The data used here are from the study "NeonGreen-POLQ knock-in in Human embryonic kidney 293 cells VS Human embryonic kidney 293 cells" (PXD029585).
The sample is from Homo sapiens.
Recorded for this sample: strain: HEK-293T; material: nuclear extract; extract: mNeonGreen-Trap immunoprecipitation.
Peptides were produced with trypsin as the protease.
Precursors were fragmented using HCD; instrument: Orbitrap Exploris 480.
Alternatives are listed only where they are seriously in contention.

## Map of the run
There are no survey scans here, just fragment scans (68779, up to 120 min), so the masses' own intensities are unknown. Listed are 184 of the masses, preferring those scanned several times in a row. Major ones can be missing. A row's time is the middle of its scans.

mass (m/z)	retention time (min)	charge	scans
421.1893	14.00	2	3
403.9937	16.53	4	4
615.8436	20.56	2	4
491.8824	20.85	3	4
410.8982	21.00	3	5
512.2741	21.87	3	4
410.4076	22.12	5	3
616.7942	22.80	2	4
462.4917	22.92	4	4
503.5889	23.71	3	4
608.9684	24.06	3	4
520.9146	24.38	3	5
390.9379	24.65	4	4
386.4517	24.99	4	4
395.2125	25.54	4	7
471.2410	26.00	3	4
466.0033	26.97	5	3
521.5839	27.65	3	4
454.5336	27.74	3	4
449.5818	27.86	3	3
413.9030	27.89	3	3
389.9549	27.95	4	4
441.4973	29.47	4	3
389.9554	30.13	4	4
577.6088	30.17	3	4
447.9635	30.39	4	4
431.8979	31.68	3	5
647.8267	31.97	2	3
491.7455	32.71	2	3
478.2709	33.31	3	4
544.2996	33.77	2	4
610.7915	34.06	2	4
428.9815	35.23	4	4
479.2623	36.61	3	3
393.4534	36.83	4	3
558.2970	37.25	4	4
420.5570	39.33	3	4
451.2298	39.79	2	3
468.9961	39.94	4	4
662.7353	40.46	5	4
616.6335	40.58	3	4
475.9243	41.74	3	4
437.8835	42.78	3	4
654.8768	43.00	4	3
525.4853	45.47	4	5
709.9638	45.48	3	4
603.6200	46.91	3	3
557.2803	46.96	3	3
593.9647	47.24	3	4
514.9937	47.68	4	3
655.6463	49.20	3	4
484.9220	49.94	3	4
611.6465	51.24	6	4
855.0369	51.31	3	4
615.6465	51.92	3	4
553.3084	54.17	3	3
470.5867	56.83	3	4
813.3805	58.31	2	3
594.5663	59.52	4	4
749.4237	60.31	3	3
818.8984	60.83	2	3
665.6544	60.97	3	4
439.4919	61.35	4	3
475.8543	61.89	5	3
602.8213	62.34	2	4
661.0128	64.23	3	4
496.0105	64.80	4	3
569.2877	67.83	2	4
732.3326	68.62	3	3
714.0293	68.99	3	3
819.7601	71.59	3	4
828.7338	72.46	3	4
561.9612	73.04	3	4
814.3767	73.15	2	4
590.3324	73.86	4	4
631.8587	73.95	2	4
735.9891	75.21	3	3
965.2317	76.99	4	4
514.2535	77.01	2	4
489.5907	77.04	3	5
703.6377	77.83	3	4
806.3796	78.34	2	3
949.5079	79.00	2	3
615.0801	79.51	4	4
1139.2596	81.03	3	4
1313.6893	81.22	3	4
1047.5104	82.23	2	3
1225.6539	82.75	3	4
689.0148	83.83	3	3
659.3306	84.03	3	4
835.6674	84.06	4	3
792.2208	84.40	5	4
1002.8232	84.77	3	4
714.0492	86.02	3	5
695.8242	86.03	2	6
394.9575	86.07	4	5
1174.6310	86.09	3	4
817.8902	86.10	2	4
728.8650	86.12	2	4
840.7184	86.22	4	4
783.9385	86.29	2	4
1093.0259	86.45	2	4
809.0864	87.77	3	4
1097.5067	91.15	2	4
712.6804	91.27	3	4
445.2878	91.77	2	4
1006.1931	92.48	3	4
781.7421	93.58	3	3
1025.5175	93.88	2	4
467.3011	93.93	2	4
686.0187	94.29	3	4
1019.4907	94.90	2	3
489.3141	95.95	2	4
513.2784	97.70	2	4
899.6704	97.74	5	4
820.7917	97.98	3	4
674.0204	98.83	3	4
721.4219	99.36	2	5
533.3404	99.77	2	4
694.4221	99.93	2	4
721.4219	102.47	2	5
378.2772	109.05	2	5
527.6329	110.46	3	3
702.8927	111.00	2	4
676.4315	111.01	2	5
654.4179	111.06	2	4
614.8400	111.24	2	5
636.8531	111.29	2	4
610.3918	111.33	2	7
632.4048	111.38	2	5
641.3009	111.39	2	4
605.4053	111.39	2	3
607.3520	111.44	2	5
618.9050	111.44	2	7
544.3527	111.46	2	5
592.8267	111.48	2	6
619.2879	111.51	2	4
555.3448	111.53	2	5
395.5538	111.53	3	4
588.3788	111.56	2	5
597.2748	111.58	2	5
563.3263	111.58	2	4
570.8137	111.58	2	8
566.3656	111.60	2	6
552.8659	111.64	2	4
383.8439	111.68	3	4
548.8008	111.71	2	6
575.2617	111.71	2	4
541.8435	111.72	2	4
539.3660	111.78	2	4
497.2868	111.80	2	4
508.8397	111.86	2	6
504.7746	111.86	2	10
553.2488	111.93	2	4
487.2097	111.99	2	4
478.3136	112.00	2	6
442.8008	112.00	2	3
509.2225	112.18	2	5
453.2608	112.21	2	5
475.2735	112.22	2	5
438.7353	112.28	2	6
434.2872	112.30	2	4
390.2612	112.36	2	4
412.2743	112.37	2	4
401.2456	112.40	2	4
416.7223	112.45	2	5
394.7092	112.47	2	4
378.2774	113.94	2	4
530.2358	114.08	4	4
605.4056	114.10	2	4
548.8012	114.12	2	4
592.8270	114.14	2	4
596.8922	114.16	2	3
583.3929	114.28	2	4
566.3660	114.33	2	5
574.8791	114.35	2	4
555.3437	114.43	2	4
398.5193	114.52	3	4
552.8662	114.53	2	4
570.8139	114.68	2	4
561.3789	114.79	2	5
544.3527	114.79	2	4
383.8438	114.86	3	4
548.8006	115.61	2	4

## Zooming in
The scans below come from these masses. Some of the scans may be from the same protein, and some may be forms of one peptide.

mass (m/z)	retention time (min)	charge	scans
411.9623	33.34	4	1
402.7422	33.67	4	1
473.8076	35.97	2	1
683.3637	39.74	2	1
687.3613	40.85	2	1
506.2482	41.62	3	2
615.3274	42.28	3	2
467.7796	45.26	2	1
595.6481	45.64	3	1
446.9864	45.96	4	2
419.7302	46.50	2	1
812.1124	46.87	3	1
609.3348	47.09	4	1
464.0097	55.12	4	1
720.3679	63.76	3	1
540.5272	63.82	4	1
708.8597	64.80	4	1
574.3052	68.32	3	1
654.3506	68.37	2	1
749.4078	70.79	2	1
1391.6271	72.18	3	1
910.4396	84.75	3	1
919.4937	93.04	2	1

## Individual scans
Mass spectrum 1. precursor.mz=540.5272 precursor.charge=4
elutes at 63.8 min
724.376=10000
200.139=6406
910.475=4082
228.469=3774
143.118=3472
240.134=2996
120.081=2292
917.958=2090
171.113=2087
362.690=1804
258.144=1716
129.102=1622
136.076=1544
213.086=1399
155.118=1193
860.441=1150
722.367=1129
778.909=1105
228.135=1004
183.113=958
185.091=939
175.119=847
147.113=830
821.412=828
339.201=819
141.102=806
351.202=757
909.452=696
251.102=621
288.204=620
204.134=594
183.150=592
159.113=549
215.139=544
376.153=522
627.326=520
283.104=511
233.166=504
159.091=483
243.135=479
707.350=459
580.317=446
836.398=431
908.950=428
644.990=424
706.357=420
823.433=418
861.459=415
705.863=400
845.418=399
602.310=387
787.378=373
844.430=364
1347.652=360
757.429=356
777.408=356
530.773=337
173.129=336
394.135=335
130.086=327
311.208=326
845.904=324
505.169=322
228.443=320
Fragment matches: 147.11: y1; 204.13: y2; 351.20: y3; 602.31: y5; 844.43: y7; 722.37: y12^2+; 778.91: y13^2+; 860.44: y14^2+; 917.96: y15^2+; 228.14: b2; 129.10: y1-18; 130.09: y1-17; 908.95: y15-18^2+; 909.45: y15-17^2+; 705.86: b12-18^2+; 706.36: b12-17^2+; 200.14: a2; 376.15: int(PDY); 120.08: immonium F; 136.08: immonium Y
Peptide call: NIPDYLNDRTILENHFGK, very high, 99%

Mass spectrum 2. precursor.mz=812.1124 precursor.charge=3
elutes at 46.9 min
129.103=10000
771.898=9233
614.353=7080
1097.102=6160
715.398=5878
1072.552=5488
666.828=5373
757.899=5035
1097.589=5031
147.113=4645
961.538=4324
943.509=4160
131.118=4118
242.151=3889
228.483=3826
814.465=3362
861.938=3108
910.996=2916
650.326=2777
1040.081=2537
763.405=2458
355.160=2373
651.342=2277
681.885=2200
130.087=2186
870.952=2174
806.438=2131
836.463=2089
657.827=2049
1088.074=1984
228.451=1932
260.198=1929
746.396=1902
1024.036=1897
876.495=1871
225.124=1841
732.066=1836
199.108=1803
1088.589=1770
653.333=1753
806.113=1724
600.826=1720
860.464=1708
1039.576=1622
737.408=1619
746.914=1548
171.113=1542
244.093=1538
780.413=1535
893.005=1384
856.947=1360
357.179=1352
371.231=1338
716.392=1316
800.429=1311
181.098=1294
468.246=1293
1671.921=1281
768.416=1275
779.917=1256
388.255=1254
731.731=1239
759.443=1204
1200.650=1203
Fragment matches: 147.11: y1; 260.20: y2; 388.26: y3; 614.35: y5; 715.40: y6; 814.47: y7; 943.51: y8; 1072.55: y9; 1200.65: y10; 600.83: y10^2+; 651.34: y11^2+; 779.92: y13^2+; 1671.92: y14; 836.46: y14^2+; 893.01: y15^2+; 961.54: y16^2+; 1039.58: y18^2+; 1097.10: y19^2+; 731.73: y19^3+; 242.15: b2; 357.18: b3; 650.33: b6; 763.41: b7; 876.50: b8; 681.89: b12^2+; 860.46: b15^2+; 911.00: b16^2+; 1024.04: b18^2+; 1088.07: b19^2+; 129.10: y1-18; 130.09: y1-17; 371.23: y3-17; 1088.59: y19-17^2+; 225.12: b2-17; 746.40: b7-17; 737.41: b13-18^2+; 806.11: precursor-18^3+; 806.44: precursor-17^3+; 171.11: int(TP-28); 181.10: int(TP-18); 199.11: int(TP); 244.09: int(QD); 355.16: int(PEQ); 468.25: int(PEQL); 732.07: y19^3+ M+1; 780.41: y13^2+ M+1; 1040.08: y18^2+ M+1
Peptide call: LQDGVHIIKETKEEVTPEQLK, very high, 99%

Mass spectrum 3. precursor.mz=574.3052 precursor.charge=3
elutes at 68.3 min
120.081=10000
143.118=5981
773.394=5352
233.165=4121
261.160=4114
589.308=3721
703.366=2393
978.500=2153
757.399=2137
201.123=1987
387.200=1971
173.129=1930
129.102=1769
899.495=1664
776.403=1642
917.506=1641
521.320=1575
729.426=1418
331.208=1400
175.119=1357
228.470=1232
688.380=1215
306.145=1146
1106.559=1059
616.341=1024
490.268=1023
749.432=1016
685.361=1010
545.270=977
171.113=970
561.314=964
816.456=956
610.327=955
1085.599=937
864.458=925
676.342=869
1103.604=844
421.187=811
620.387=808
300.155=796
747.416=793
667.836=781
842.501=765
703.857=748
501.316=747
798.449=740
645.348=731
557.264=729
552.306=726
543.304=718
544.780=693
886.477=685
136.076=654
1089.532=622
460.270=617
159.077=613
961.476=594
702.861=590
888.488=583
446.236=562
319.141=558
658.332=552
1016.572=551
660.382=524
Fragment matches: nothing assigned
Peptide call: no reliable match

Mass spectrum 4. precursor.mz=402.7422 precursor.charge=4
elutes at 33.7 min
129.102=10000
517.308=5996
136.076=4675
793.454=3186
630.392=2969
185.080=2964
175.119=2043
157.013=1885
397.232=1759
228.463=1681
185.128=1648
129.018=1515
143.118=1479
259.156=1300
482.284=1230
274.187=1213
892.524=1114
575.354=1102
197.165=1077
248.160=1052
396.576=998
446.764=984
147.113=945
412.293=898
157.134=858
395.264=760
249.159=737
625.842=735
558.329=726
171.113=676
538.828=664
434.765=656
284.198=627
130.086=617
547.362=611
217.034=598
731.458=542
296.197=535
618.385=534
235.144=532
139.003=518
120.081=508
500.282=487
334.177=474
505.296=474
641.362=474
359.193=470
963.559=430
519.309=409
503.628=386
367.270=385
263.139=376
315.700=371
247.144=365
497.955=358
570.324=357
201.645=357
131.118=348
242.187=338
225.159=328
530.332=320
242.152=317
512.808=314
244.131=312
Fragment matches: 147.11: y1; 248.16: y2; 505.30: y4; 618.39: y5; 731.46: y6; 434.77: y7^2+; 512.81: y9^2+; 570.32: y10^2+; 503.63: y13^3+; 641.36: b6; 129.10: y1-18; 130.09: y1-17; 359.19: y3-18; 625.84: y11-17^2+
Peptide call: VKLQDGVHIIKETK, high, 90%

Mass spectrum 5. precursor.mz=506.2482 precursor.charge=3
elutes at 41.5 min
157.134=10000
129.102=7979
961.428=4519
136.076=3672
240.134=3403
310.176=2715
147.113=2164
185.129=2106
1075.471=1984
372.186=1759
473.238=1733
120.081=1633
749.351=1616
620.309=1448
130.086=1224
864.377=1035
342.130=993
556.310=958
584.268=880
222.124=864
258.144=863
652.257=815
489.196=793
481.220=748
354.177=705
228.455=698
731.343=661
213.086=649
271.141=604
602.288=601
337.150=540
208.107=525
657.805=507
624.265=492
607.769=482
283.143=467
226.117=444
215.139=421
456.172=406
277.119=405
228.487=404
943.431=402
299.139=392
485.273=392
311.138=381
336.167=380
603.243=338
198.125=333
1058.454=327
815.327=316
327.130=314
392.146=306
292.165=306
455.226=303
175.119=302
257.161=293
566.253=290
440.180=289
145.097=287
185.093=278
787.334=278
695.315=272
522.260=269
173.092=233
Fragment matches: 147.11: y1; 310.18: y2; 473.24: y3; 620.31: y4; 749.35: y5; 864.38: y6; 961.43: y7; 481.22: y7^2+; 1075.47: y8; 602.29: y9^2+; 185.13: b2; 556.31: b5; 129.10: y1-18; 130.09: y1-17; 292.17: y2-18; 455.23: y3-18; 731.34: y5-18; 1058.45: y8-17; 657.81: y10-18^2+; 157.13: a2; 185.09: int(PD-28); 213.09: int(PD); 240.13: int(EK-18); 258.14: int(EK); 277.12: int(EF); 283.14: int(FY-28); 311.14: int(FY); 327.13: int(NPD); 342.13: int(PDE); 354.18: int(EKN-18); 372.19: int(EKN); 392.15: int(DEF); 440.18: int(EFY); 456.17: int(NPDE); 485.27: int(LEKN); 489.20: int(PDEF); 603.24: int(EFYY); 652.26: int(PDEFY); 815.33: int(PDEFYY); 120.08: immonium F; 136.08: immonium Y
Peptide call: ALEKNPDEFYYK, very high, 99%

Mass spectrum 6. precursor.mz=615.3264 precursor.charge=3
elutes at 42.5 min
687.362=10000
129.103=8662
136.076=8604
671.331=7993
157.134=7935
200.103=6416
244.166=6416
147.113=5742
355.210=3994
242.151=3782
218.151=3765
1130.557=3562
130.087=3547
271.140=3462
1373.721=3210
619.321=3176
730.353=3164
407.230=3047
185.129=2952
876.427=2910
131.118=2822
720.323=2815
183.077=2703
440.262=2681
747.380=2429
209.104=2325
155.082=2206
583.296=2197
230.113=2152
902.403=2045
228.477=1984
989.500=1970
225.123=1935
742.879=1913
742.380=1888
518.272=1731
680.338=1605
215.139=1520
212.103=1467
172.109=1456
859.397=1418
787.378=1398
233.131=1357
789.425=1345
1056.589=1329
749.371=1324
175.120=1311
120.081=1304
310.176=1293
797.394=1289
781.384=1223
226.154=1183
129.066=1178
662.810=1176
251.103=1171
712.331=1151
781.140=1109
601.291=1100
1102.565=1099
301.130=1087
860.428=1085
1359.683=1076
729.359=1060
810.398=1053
Fragment matches: 147.11: y1; 244.17: y2; 1056.59: y10; 1373.72: y13; 687.36: y13^2+; 242.15: b2; 129.10: y1-18; 130.09: y1-17; 226.15: y2-18; 742.88: y14-17^2+; 225.12: b2-17; 136.08: immonium Y
Peptide call: IQTQPGYANTLRDAAPK, high, 90%

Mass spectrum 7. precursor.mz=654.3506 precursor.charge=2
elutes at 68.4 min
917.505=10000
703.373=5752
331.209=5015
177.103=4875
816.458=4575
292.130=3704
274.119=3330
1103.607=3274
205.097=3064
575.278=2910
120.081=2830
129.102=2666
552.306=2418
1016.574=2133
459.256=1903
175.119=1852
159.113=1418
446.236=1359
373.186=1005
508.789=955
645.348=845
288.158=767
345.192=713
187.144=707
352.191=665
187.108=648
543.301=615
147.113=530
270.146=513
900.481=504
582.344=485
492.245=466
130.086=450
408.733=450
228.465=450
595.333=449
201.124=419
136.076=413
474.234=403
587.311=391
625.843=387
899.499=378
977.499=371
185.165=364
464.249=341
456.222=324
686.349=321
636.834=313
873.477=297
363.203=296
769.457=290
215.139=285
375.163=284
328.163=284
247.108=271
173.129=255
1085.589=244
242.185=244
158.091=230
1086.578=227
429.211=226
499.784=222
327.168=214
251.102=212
Fragment matches: 175.12: y1; 331.21: y3; 446.24: y4; 575.28: y5; 703.37: y6; 352.19: y6^2+; 816.46: y7; 408.73: y7^2+; 917.51: y8; 459.26: y8^2+; 1016.57: y9; 508.79: y9^2+; 1103.61: y10; 552.31: y10^2+; 625.84: y11^2+; 205.10: b2; 292.13: b3; 492.25: b5; 977.50: b9; 158.09: y1-17; 429.21: y4-17; 686.35: y6-17; 899.50: y8-18; 900.48: y8-17; 499.78: y9-18^2+; 1085.59: y10-18; 1086.58: y10-17; 543.30: y10-18^2+; 274.12: b3-18; 373.19: b4-18; 474.23: b5-18; 177.10: a2; 464.25: a5; 645.35: precursor-18^2+; 159.11: int(SV-28); 173.13: int(VT-28); 187.11: int(SV); 187.14: int(TL-28); 201.12: int(VT); 215.14: int(TL); 242.19: int(LK); 270.15: int(SVT-18); 288.16: int(SVT); 120.08: immonium F
Peptide call: GFSVTLKEDGVR, very high, 99%

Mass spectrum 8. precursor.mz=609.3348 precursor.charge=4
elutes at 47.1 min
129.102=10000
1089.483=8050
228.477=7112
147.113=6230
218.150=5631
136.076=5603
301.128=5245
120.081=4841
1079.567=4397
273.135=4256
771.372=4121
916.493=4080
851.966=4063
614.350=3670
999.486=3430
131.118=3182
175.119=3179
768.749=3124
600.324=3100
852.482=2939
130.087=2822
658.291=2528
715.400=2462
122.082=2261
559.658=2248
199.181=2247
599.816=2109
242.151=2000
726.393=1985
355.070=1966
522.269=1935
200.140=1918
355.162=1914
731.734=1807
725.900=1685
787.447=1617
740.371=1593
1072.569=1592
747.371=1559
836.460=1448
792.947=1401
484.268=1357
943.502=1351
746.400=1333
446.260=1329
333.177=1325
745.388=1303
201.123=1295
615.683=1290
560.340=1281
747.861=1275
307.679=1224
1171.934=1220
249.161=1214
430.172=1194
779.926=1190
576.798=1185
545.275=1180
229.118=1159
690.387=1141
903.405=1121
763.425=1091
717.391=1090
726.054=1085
The same neutral mass as scan 2, at another charge and at about the same time. Recurring here: scan 2's y1, y5, y6, y8, y9, y13^2+, y14^2+ and y19^3+.
Fragment matches: 147.11: y1; 614.35: y5; 307.68: y5^2+; 715.40: y6; 943.50: y8; 1072.57: y9; 779.93: y13^2+; 836.46: y14^2+; 731.73: y19^3+; 242.15: b2; 763.43: b7; 746.40: b13^2+; 129.10: y1-18; 130.09: y1-17; 745.39: b7-18; 851.97: b15-17^2+; 1079.57: b19-17^2+; 355.16: int(PEQ)
Peptide call: LQDGVHIIKETKEEVTPEQLK, high, 90%

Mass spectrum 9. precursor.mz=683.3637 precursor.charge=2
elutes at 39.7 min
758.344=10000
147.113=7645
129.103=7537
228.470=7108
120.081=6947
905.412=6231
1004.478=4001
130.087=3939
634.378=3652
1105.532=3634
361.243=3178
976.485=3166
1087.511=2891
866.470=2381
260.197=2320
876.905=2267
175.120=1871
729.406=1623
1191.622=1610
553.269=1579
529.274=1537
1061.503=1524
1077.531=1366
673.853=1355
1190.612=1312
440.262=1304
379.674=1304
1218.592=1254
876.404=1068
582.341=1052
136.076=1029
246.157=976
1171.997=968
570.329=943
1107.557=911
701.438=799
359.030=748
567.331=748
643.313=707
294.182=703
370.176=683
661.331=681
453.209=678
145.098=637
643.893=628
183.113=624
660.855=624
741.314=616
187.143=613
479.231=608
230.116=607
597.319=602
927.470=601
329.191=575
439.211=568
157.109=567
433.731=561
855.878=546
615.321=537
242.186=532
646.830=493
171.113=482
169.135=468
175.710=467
Fragment matches: nothing assigned
Peptide call: no confident match

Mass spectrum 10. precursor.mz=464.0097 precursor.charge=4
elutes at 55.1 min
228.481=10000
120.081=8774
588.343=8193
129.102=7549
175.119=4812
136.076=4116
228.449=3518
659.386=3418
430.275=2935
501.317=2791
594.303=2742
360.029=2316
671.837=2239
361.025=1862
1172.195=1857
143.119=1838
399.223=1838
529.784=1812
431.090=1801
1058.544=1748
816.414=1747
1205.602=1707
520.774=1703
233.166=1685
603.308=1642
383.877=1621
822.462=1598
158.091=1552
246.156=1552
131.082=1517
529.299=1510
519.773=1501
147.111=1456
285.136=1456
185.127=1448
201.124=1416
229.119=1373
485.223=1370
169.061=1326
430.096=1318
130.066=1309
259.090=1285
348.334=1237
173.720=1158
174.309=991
Fragment matches: 175.12: y1; 246.16: y2; 430.28: y4; 501.32: y5; 588.34: y6; 659.39: y7; 1058.54: y10; 1205.60: y11; 603.31: y11^2+; 671.84: y12^2+; 529.30: b9^2+; 158.09: y1-17; 594.30: y11-18^2+; 520.77: b9-17^2+; 185.13: int(LA); 285.14: int(HF); 120.08: immonium F
Peptide call: KLAVVHFFDHASAALAR, very high, 99%

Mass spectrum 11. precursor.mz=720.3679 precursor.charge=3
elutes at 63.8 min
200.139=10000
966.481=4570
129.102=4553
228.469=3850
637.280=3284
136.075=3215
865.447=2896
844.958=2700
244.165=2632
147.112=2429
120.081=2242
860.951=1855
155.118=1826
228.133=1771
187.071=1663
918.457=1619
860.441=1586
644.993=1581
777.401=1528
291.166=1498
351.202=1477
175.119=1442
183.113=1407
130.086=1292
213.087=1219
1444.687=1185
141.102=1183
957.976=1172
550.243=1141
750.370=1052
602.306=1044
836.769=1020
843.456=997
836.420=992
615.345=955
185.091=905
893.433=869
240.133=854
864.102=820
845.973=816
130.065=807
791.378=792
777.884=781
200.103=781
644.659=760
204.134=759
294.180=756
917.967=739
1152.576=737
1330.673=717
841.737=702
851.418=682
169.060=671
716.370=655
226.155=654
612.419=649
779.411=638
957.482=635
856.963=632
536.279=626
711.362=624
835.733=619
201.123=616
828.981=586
The same neutral mass as scan 1, in a different charge state and at about the same time. Recurring here: scan 1's b2, y1, y2, y3, y5, y14^2+ and y15^2+.
Fragment matches: 147.11: y1; 204.13: y2; 351.20: y3; 602.31: y5; 860.44: y14^2+; 917.97: y15^2+; 966.48: y16^2+; 644.66: y16^3+; 228.13: b2; 716.37: b6; 779.41: b13^2+; 836.42: b14^2+; 129.10: y1-18; 130.09: y1-17; 957.48: y16-18^2+; 957.98: y16-17^2+; 200.14: a2; 120.08: immonium F; 136.08: immonium Y; 644.99: y16^3+ M+1
Peptide call: NIPDYLNDRTILENHFGK, very high, 99%

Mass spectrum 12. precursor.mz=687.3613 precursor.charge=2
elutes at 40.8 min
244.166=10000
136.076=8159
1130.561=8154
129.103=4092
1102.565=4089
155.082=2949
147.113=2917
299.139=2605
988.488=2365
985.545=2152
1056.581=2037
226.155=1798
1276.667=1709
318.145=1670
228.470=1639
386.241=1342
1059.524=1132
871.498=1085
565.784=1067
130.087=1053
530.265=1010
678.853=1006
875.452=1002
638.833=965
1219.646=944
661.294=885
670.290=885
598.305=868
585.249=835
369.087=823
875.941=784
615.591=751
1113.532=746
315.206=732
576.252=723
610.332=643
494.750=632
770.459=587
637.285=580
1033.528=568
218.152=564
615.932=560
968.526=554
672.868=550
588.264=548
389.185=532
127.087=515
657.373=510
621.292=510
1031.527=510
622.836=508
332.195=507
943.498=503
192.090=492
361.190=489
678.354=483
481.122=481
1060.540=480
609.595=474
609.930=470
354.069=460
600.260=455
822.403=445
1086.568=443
Compared with scan 6, the neutral mass is about 470.25 Da lighter. The peaks in common include scan 6's y1, y2 and y10.
Fragment matches: 147.11: y1; 244.17: y2; 315.21: y3; 386.24: y4; 657.37: y6; 770.46: y7; 871.50: y8; 985.55: y9; 1056.58: y10; 1219.65: y11; 610.33: y11^2+; 1276.67: y12; 638.83: y12^2+; 155.08: b2; 318.15: b3; 389.19: b4; 988.49: b9; 494.75: b9^2+; 1059.52: b10; 530.27: b10^2+; 1130.56: b11; 565.78: b11^2+; 129.10: y1-18; 130.09: y1-17; 226.16: y2-18; 968.53: y9-17; 1113.53: b11-17; 127.09: a2; 361.19: a4; 1031.53: a10; 1102.57: a11; 678.35: precursor-18^2+; 678.85: precursor-17^2+; 136.08: immonium Y
Peptide call: PGYANTLRDAAPK, very high, 99%

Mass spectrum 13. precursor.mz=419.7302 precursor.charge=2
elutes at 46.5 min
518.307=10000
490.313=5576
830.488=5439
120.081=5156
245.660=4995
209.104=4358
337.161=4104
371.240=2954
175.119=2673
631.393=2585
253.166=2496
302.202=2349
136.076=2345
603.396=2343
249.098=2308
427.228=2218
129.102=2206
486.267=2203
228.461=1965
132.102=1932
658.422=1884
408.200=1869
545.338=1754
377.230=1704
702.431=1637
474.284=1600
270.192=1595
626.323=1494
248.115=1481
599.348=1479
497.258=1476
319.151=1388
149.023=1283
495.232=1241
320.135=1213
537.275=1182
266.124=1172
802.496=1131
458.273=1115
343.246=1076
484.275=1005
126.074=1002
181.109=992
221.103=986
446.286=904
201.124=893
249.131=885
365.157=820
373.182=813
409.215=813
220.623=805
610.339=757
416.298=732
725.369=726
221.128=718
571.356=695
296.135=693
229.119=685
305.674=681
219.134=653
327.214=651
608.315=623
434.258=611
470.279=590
Fragment matches: 175.12: y1; 220.62: y4^2+; 497.26: y5; 249.13: y5^2+; 610.34: y6; 305.67: y6^2+; 725.37: y7; 229.12: b2; 201.12: a2
Peptide call: LDLGHAGR, moderate, 70%

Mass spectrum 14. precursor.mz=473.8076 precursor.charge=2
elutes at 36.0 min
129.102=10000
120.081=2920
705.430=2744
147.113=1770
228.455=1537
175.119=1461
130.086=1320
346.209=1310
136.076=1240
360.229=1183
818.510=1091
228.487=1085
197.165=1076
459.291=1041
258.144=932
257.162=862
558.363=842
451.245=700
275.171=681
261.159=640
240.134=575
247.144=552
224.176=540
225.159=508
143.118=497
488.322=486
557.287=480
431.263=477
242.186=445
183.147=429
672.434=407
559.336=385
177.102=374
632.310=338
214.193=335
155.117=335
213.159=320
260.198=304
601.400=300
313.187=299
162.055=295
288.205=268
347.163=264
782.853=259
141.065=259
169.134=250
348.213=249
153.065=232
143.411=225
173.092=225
Fragment matches: 147.11: y1; 275.17: y2; 346.21: y3; 459.29: y4; 558.36: y5; 705.43: y6; 818.51: y7; 242.19: b2; 488.32: b4; 601.40: b5; 672.43: b6; 129.10: y1-18; 130.09: y1-17; 257.16: y2-18; 258.14: y2-17; 224.18: b2-18; 225.16: b2-17; 214.19: a2; 313.19: int(IAQ); 360.23: int(LFV); 431.26: int(FVIA); 120.08: immonium F
Peptide call: KLFVIAQK, very high, 99%

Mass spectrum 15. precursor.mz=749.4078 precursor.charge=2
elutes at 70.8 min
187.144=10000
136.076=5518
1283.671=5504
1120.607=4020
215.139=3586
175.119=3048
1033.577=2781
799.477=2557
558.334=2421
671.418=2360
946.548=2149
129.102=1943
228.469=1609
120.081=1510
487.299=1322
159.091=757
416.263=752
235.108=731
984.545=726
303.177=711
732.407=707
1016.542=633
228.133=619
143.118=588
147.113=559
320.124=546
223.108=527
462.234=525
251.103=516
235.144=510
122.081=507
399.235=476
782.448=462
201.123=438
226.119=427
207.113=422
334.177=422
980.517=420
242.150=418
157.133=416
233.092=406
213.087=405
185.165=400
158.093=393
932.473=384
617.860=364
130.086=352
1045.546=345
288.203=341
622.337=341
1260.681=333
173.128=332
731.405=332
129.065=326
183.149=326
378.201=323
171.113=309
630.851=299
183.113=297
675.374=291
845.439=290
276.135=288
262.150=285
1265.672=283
Fragment matches: 175.12: y1; 303.18: y2; 416.26: y3; 487.30: y4; 558.33: y5; 671.42: y6; 799.48: y7; 946.55: y8; 1033.58: y9; 1120.61: y10; 1283.67: y11; 215.14: b2; 378.20: b3; 158.09: y1-17; 399.24: y3-17; 782.45: y7-17; 1016.54: y9-17; 1265.67: y11-18; 187.14: a2; 207.11: int(SF-28); 223.11: int(YS-28); 233.09: int(YS-18); 235.11: int(SF); 242.15: int(QL); 251.10: int(YS); 276.14: int(FQ); 120.08: immonium F; 136.08: immonium Y
Peptide call: TIYSSFQLAALQR, very high, 99%

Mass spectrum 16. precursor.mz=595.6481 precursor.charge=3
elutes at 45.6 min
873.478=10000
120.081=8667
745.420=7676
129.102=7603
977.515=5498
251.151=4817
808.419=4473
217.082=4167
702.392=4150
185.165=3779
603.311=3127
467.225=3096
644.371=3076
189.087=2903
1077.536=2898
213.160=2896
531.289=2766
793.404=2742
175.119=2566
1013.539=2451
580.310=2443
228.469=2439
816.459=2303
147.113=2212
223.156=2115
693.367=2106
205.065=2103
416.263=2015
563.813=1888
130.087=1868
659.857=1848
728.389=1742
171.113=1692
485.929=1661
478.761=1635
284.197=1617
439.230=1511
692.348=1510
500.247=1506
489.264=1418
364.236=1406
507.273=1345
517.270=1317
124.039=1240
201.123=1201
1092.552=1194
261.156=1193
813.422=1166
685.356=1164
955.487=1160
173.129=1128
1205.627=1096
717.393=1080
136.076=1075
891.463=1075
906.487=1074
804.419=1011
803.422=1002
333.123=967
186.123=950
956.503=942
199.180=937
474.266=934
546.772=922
Fragment matches: 147.11: y1; 261.16: y2; 517.27: y4; 702.39: y6; 977.52: y8; 489.26: y8^2+; 1092.55: y9; 546.77: y9^2+; 1205.63: y10; 603.31: y10^2+; 659.86: y11^2+; 728.39: y12^2+; 485.93: y12^3+; 217.08: b2; 467.23: b4; 580.31: b5; 808.42: b7; 955.49: b8; 129.10: y1-18; 130.09: y1-17; 500.25: y4-17; 685.36: y6-17; 813.42: y7-17; 189.09: a2; 439.23: a4; 364.24: int(LHL); 120.08: immonium F
Peptide call: SELHLLDFQGKQQNK, very high, 99%
Probably co-isolated: IGM[Oxidation]GATLDIQR/2 at m/z 595.81, with 171.11: b2; 175.12: y1; 416.26: y3; 531.29: y4; 644.37: y5; 745.42: y6; 816.46: y7; 873.48: y8; 1077.54: y10

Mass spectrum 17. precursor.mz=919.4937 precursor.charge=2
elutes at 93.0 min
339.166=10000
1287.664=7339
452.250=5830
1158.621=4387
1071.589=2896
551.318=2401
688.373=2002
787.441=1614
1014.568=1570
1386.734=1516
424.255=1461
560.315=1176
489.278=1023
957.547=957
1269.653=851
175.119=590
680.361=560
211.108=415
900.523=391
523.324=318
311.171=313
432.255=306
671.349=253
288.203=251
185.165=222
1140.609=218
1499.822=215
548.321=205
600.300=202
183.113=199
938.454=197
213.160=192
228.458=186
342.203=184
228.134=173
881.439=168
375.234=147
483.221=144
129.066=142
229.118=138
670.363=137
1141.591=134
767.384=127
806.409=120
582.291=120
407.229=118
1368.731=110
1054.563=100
Fragment matches: nothing assigned
Peptide call: unassigned

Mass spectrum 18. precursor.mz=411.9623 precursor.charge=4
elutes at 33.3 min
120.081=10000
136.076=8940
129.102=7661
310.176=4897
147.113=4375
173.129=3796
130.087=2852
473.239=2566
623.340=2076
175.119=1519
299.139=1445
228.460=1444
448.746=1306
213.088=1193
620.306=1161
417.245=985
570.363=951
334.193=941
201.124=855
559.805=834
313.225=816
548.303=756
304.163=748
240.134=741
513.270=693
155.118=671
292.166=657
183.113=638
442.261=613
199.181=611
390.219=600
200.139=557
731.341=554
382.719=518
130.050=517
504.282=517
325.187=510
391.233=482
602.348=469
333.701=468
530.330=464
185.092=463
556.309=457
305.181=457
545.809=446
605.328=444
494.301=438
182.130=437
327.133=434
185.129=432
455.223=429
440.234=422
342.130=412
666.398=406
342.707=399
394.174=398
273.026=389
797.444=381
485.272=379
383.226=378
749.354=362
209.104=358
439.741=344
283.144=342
Relative to scan 5, this peptide measures about 128.10 Da heavier. The peaks in common include that scan's y1, y2, y3, y4 and y5. Moved by the same mass: scan 5's b2 to 313.23 (b3 here).
Fragment matches: 147.11: y1; 310.18: y2; 473.24: y3; 620.31: y4; 749.35: y5; 200.14: b2; 313.23: b3; 442.26: b4; 570.36: b5; 342.71: b6^2+; 391.23: b7^2+; 448.75: b8^2+; 513.27: b9^2+; 129.10: y1-18; 130.09: y1-17; 292.17: y2-18; 731.34: y5-18; 182.13: b2-18; 183.11: b2-17; 666.40: b6-18; 333.70: b6-18^2+; 334.19: b6-17^2+; 382.72: b7-17^2+; 439.74: b8-18^2+; 440.23: b8-17^2+; 185.09: int(PD-28); 185.13: int(AL); 213.09: int(PD); 299.14: int(YY-28); 327.13: int(YY); 342.13: int(PDE); 455.22: int(KNPD); 485.27: int(LEKN); 120.08: immonium F; 136.08: immonium Y
Peptide call: KALEKNPDEFYYK, very high, 99%

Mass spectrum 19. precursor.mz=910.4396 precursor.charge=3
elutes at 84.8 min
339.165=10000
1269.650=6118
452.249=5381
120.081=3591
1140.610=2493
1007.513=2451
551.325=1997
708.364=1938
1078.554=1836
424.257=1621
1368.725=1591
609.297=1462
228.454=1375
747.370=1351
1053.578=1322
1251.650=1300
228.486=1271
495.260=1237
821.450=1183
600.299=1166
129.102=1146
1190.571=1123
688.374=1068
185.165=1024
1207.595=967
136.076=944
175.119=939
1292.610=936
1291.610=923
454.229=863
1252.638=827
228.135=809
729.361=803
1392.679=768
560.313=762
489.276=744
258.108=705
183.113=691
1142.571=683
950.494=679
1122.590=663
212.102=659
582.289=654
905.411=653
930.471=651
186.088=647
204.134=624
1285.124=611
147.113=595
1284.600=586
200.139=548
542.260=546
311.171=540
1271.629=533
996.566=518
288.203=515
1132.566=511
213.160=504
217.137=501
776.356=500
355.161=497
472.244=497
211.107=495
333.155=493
Fragment matches: 147.11: y1; 204.13: y2; 495.26: y5; 609.30: y6; 708.36: y7; 821.45: y8; 950.49: y9; 1007.51: y10; 1078.55: y11; 1207.60: y12; 1392.68: y14; 472.24: b5; 600.30: b7; 747.37: b8; 1190.57: b13; 129.10: y1-18; 355.16: b4-18; 454.23: b5-18; 582.29: b7-18; 729.36: b8-18; 228.14: int(VGA); 258.11: int(EAG); 333.16: int(FGQ); 120.08: immonium F
Peptide call: SPTSVGAFPSTSAFGQEAGEIVNSGFGK, very high, 99%

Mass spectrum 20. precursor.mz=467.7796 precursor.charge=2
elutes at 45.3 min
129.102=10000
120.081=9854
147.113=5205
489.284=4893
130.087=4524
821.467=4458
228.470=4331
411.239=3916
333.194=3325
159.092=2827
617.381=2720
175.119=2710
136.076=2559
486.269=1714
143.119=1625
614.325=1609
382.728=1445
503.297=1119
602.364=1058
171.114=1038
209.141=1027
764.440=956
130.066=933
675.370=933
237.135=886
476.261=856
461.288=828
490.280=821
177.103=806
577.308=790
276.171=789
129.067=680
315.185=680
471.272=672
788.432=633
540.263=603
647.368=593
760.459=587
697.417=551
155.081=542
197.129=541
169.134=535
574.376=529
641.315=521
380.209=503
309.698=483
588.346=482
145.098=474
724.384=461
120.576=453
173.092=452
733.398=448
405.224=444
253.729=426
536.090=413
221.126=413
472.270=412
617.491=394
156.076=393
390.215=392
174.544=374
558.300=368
Fragment matches: 147.11: y1; 333.19: y2; 489.28: y4; 617.38: y5; 764.44: y6; 382.73: y6^2+; 821.47: y7; 411.24: y7^2+; 171.11: b2; 503.30: b5; 602.36: b6; 129.10: y1-18; 130.09: y1-17; 315.19: y2-18; 471.27: y4-18; 486.27: b5-17; 143.12: a2; 574.38: a6; 276.17: int(FK); 390.22: int(GFKG); 120.08: immonium F; 159.09: immonium W
Peptide call: LGFKGVWK, very high, 99%

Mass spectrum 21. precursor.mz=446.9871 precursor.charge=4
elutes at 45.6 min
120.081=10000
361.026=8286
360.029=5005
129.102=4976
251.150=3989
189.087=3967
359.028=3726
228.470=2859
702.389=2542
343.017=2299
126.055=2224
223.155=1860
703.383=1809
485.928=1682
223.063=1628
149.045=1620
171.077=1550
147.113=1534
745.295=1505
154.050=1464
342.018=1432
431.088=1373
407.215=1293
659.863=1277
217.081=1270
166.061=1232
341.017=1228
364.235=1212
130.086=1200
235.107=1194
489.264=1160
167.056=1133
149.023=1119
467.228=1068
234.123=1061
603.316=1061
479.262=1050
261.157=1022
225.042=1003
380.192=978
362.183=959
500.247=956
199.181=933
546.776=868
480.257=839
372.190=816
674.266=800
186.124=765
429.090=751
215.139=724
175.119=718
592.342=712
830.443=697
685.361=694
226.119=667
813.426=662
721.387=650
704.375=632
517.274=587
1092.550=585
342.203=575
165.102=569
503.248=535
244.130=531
The same neutral mass as scan 16, in a different charge state and at about the same time. Shared peaks include that scan's y4, y6, y8^2+, y9, y9^2+, y10^2+, y11^2+ and y12^3+.
Fragment matches: 147.11: y1; 261.16: y2; 517.27: y4; 702.39: y6; 830.44: y7; 489.26: y8^2+; 1092.55: y9; 546.78: y9^2+; 603.32: y10^2+; 659.86: y11^2+; 485.93: y12^3+; 217.08: b2; 467.23: b4; 129.10: y1-18; 130.09: y1-17; 244.13: y2-17; 372.19: y3-17; 500.25: y4-17; 685.36: y6-17; 813.43: y7-17; 407.22: y7-17^2+; 189.09: a2; 342.20: int(LLD); 362.18: int(ELH-18); 364.24: int(LHL); 380.19: int(ELH); 479.26: int(HLLD); 120.08: immonium F
Peptide call: SELHLLDFQGKQQNK, very high, 99%

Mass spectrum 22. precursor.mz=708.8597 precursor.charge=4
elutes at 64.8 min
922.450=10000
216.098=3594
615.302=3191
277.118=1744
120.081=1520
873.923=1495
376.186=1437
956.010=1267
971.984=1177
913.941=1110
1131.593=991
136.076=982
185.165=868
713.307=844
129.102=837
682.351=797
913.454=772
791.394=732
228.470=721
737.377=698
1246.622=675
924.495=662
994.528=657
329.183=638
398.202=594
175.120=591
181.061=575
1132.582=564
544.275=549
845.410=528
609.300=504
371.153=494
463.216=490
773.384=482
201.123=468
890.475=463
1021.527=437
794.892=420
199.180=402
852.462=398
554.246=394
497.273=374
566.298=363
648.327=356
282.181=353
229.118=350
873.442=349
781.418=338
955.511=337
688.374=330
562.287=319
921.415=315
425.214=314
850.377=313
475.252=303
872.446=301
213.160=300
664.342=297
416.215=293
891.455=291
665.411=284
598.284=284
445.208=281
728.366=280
Fragment matches: 175.12: y1; 425.21: y3; 682.35: y5; 781.42: y6; 852.46: y7; 994.53: y9; 1131.59: y10; 566.30: y10^2+; 1246.62: y11; 737.38: y13^2+; 794.89: y14^2+; 845.41: y15^2+; 873.92: y16^2+; 922.45: y17^2+; 615.30: y17^3+; 971.98: y18^2+; 648.33: y18^3+; 1021.53: y19^2+; 773.38: y21^3+; 216.10: b2; 329.18: b3; 416.22: b4; 791.39: b7; 890.48: b8; 664.34: y5-18; 728.37: y13-18^2+; 913.45: y17-18^2+; 913.94: y17-17^2+; 398.20: b4-18; 497.27: b5-18; 872.45: b8-18; 873.44: b8-17; 201.12: int(LS); 229.12: int(EV); 277.12: int(FE); 376.19: int(VFE); 463.22: int(SVFE); 475.25: int(VFEV); 598.28: int(PGTDQV); 120.08: immonium F; 136.08: immonium Y
Peptide call: SQLSVFEVVPGTDQVDHAAAVKEYSR, very high, 99%

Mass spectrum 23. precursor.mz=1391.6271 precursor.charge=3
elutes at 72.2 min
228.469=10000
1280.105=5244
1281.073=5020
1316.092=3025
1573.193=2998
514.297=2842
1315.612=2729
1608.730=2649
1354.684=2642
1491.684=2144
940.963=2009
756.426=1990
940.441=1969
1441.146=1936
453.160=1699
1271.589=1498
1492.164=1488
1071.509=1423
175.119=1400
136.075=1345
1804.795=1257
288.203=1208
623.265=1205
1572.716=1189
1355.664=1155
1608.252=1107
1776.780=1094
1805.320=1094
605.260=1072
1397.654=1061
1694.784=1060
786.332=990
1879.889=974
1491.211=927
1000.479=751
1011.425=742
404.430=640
Fragment matches: 175.12: y1; 288.20: y2; 514.30: y4; 756.43: y6; 1000.48: y8; 1354.68: y11; 1879.89: y16; 940.44: y16^2+; 1280.11: y23^2+; 1315.61: y24^2+; 1572.72: y28^2+; 1608.25: y29^2+; 453.16: b4; 623.27: b6; 786.33: b7; 1694.78: y14-17; 1271.59: y23-17^2+; 605.26: b6-18; 1011.43: b10-18; 136.08: immonium Y
Peptide call: SSYDLGYTAAYTSYAPYGTSSSPANNEPEKEDLEPEIR, high, 90%

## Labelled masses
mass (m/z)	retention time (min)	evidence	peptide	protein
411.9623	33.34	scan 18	KALEKNPDEFYYK	UTP11
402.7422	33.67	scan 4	VKLQDGVHIIKETK	UTP11
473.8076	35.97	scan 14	KLFVIAQK	UTP11
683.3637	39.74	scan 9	no label	-
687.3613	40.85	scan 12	PGYANTLRDAAPK	SLC25A3
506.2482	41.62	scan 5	ALEKNPDEFYYK	UTP11
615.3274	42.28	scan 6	IQTQPGYANTLRDAAPK	SLC25A3
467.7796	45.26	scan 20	LGFKGVWK	SLC25A3
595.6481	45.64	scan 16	SELHLLDFQGKQQNK	UTP11
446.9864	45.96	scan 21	SELHLLDFQGKQQNK	UTP11
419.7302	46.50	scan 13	LDLGHAGR (uncertain)	MCM3AP, if the peptide is right
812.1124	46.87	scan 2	LQDGVHIIKETKEEVTPEQLK	UTP11
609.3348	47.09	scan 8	LQDGVHIIKETKEEVTPEQLK	UTP11
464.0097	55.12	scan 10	KLAVVHFFDHASAALAR	MCM3AP
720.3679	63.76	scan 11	NIPDYLNDRTILENHFGK	MCM3AP
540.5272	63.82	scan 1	NIPDYLNDRTILENHFGK	MCM3AP
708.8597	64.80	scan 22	SQLSVFEVVPGTDQVDHAAAVKEYSR	MCM3AP
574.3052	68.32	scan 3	no label	-
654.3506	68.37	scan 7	GFSVTLKEDGVR	SLC25A3
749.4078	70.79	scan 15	TIYSSFQLAALQR	DLX2 (or a close relative)
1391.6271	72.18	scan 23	SSYDLGYTAAYTSYAPYGTSSSPANNEPEKEDLEPEIR	DLX2
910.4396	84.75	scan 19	SPTSVGAFPSTSAFGQEAGEIVNSGFGK	MCM3AP
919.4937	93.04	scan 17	no label	-

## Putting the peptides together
- Scans 1, 10, 11, 19 and 22: 4 peptides of Germinal-center associated nuclear protein (MCM3AP, O60318). These scans cover residues 114-141, 441-458, 472-488 and 653-678 of its 1980 residues. Scan 13 may belong here too.
- Scans 2, 4, 5, 8, 14, 16, 18 and 21: 6 peptides of Probable U3 small nucleolar RNA-associated protein 11 (UTP11, Q9Y3A2). These scans cover residues 57-69, 73-95, 121-135 and 211-218 of its 253 residues.
- Scans 6, 7, 12 and 20: 4 peptides of Solute carrier family 25 member 3 (SLC25A3, Q00325). These scans cover residues 106-117, 190-206 and 306-313 of its 362 residues.
- Scans 15 and 23: 2 peptides of Homeobox protein DLX-2 (DLX2, Q07687). These scans cover residues 106-143 and 157-169 of its 328 residues. 1 of the peptides could also come from a close relative.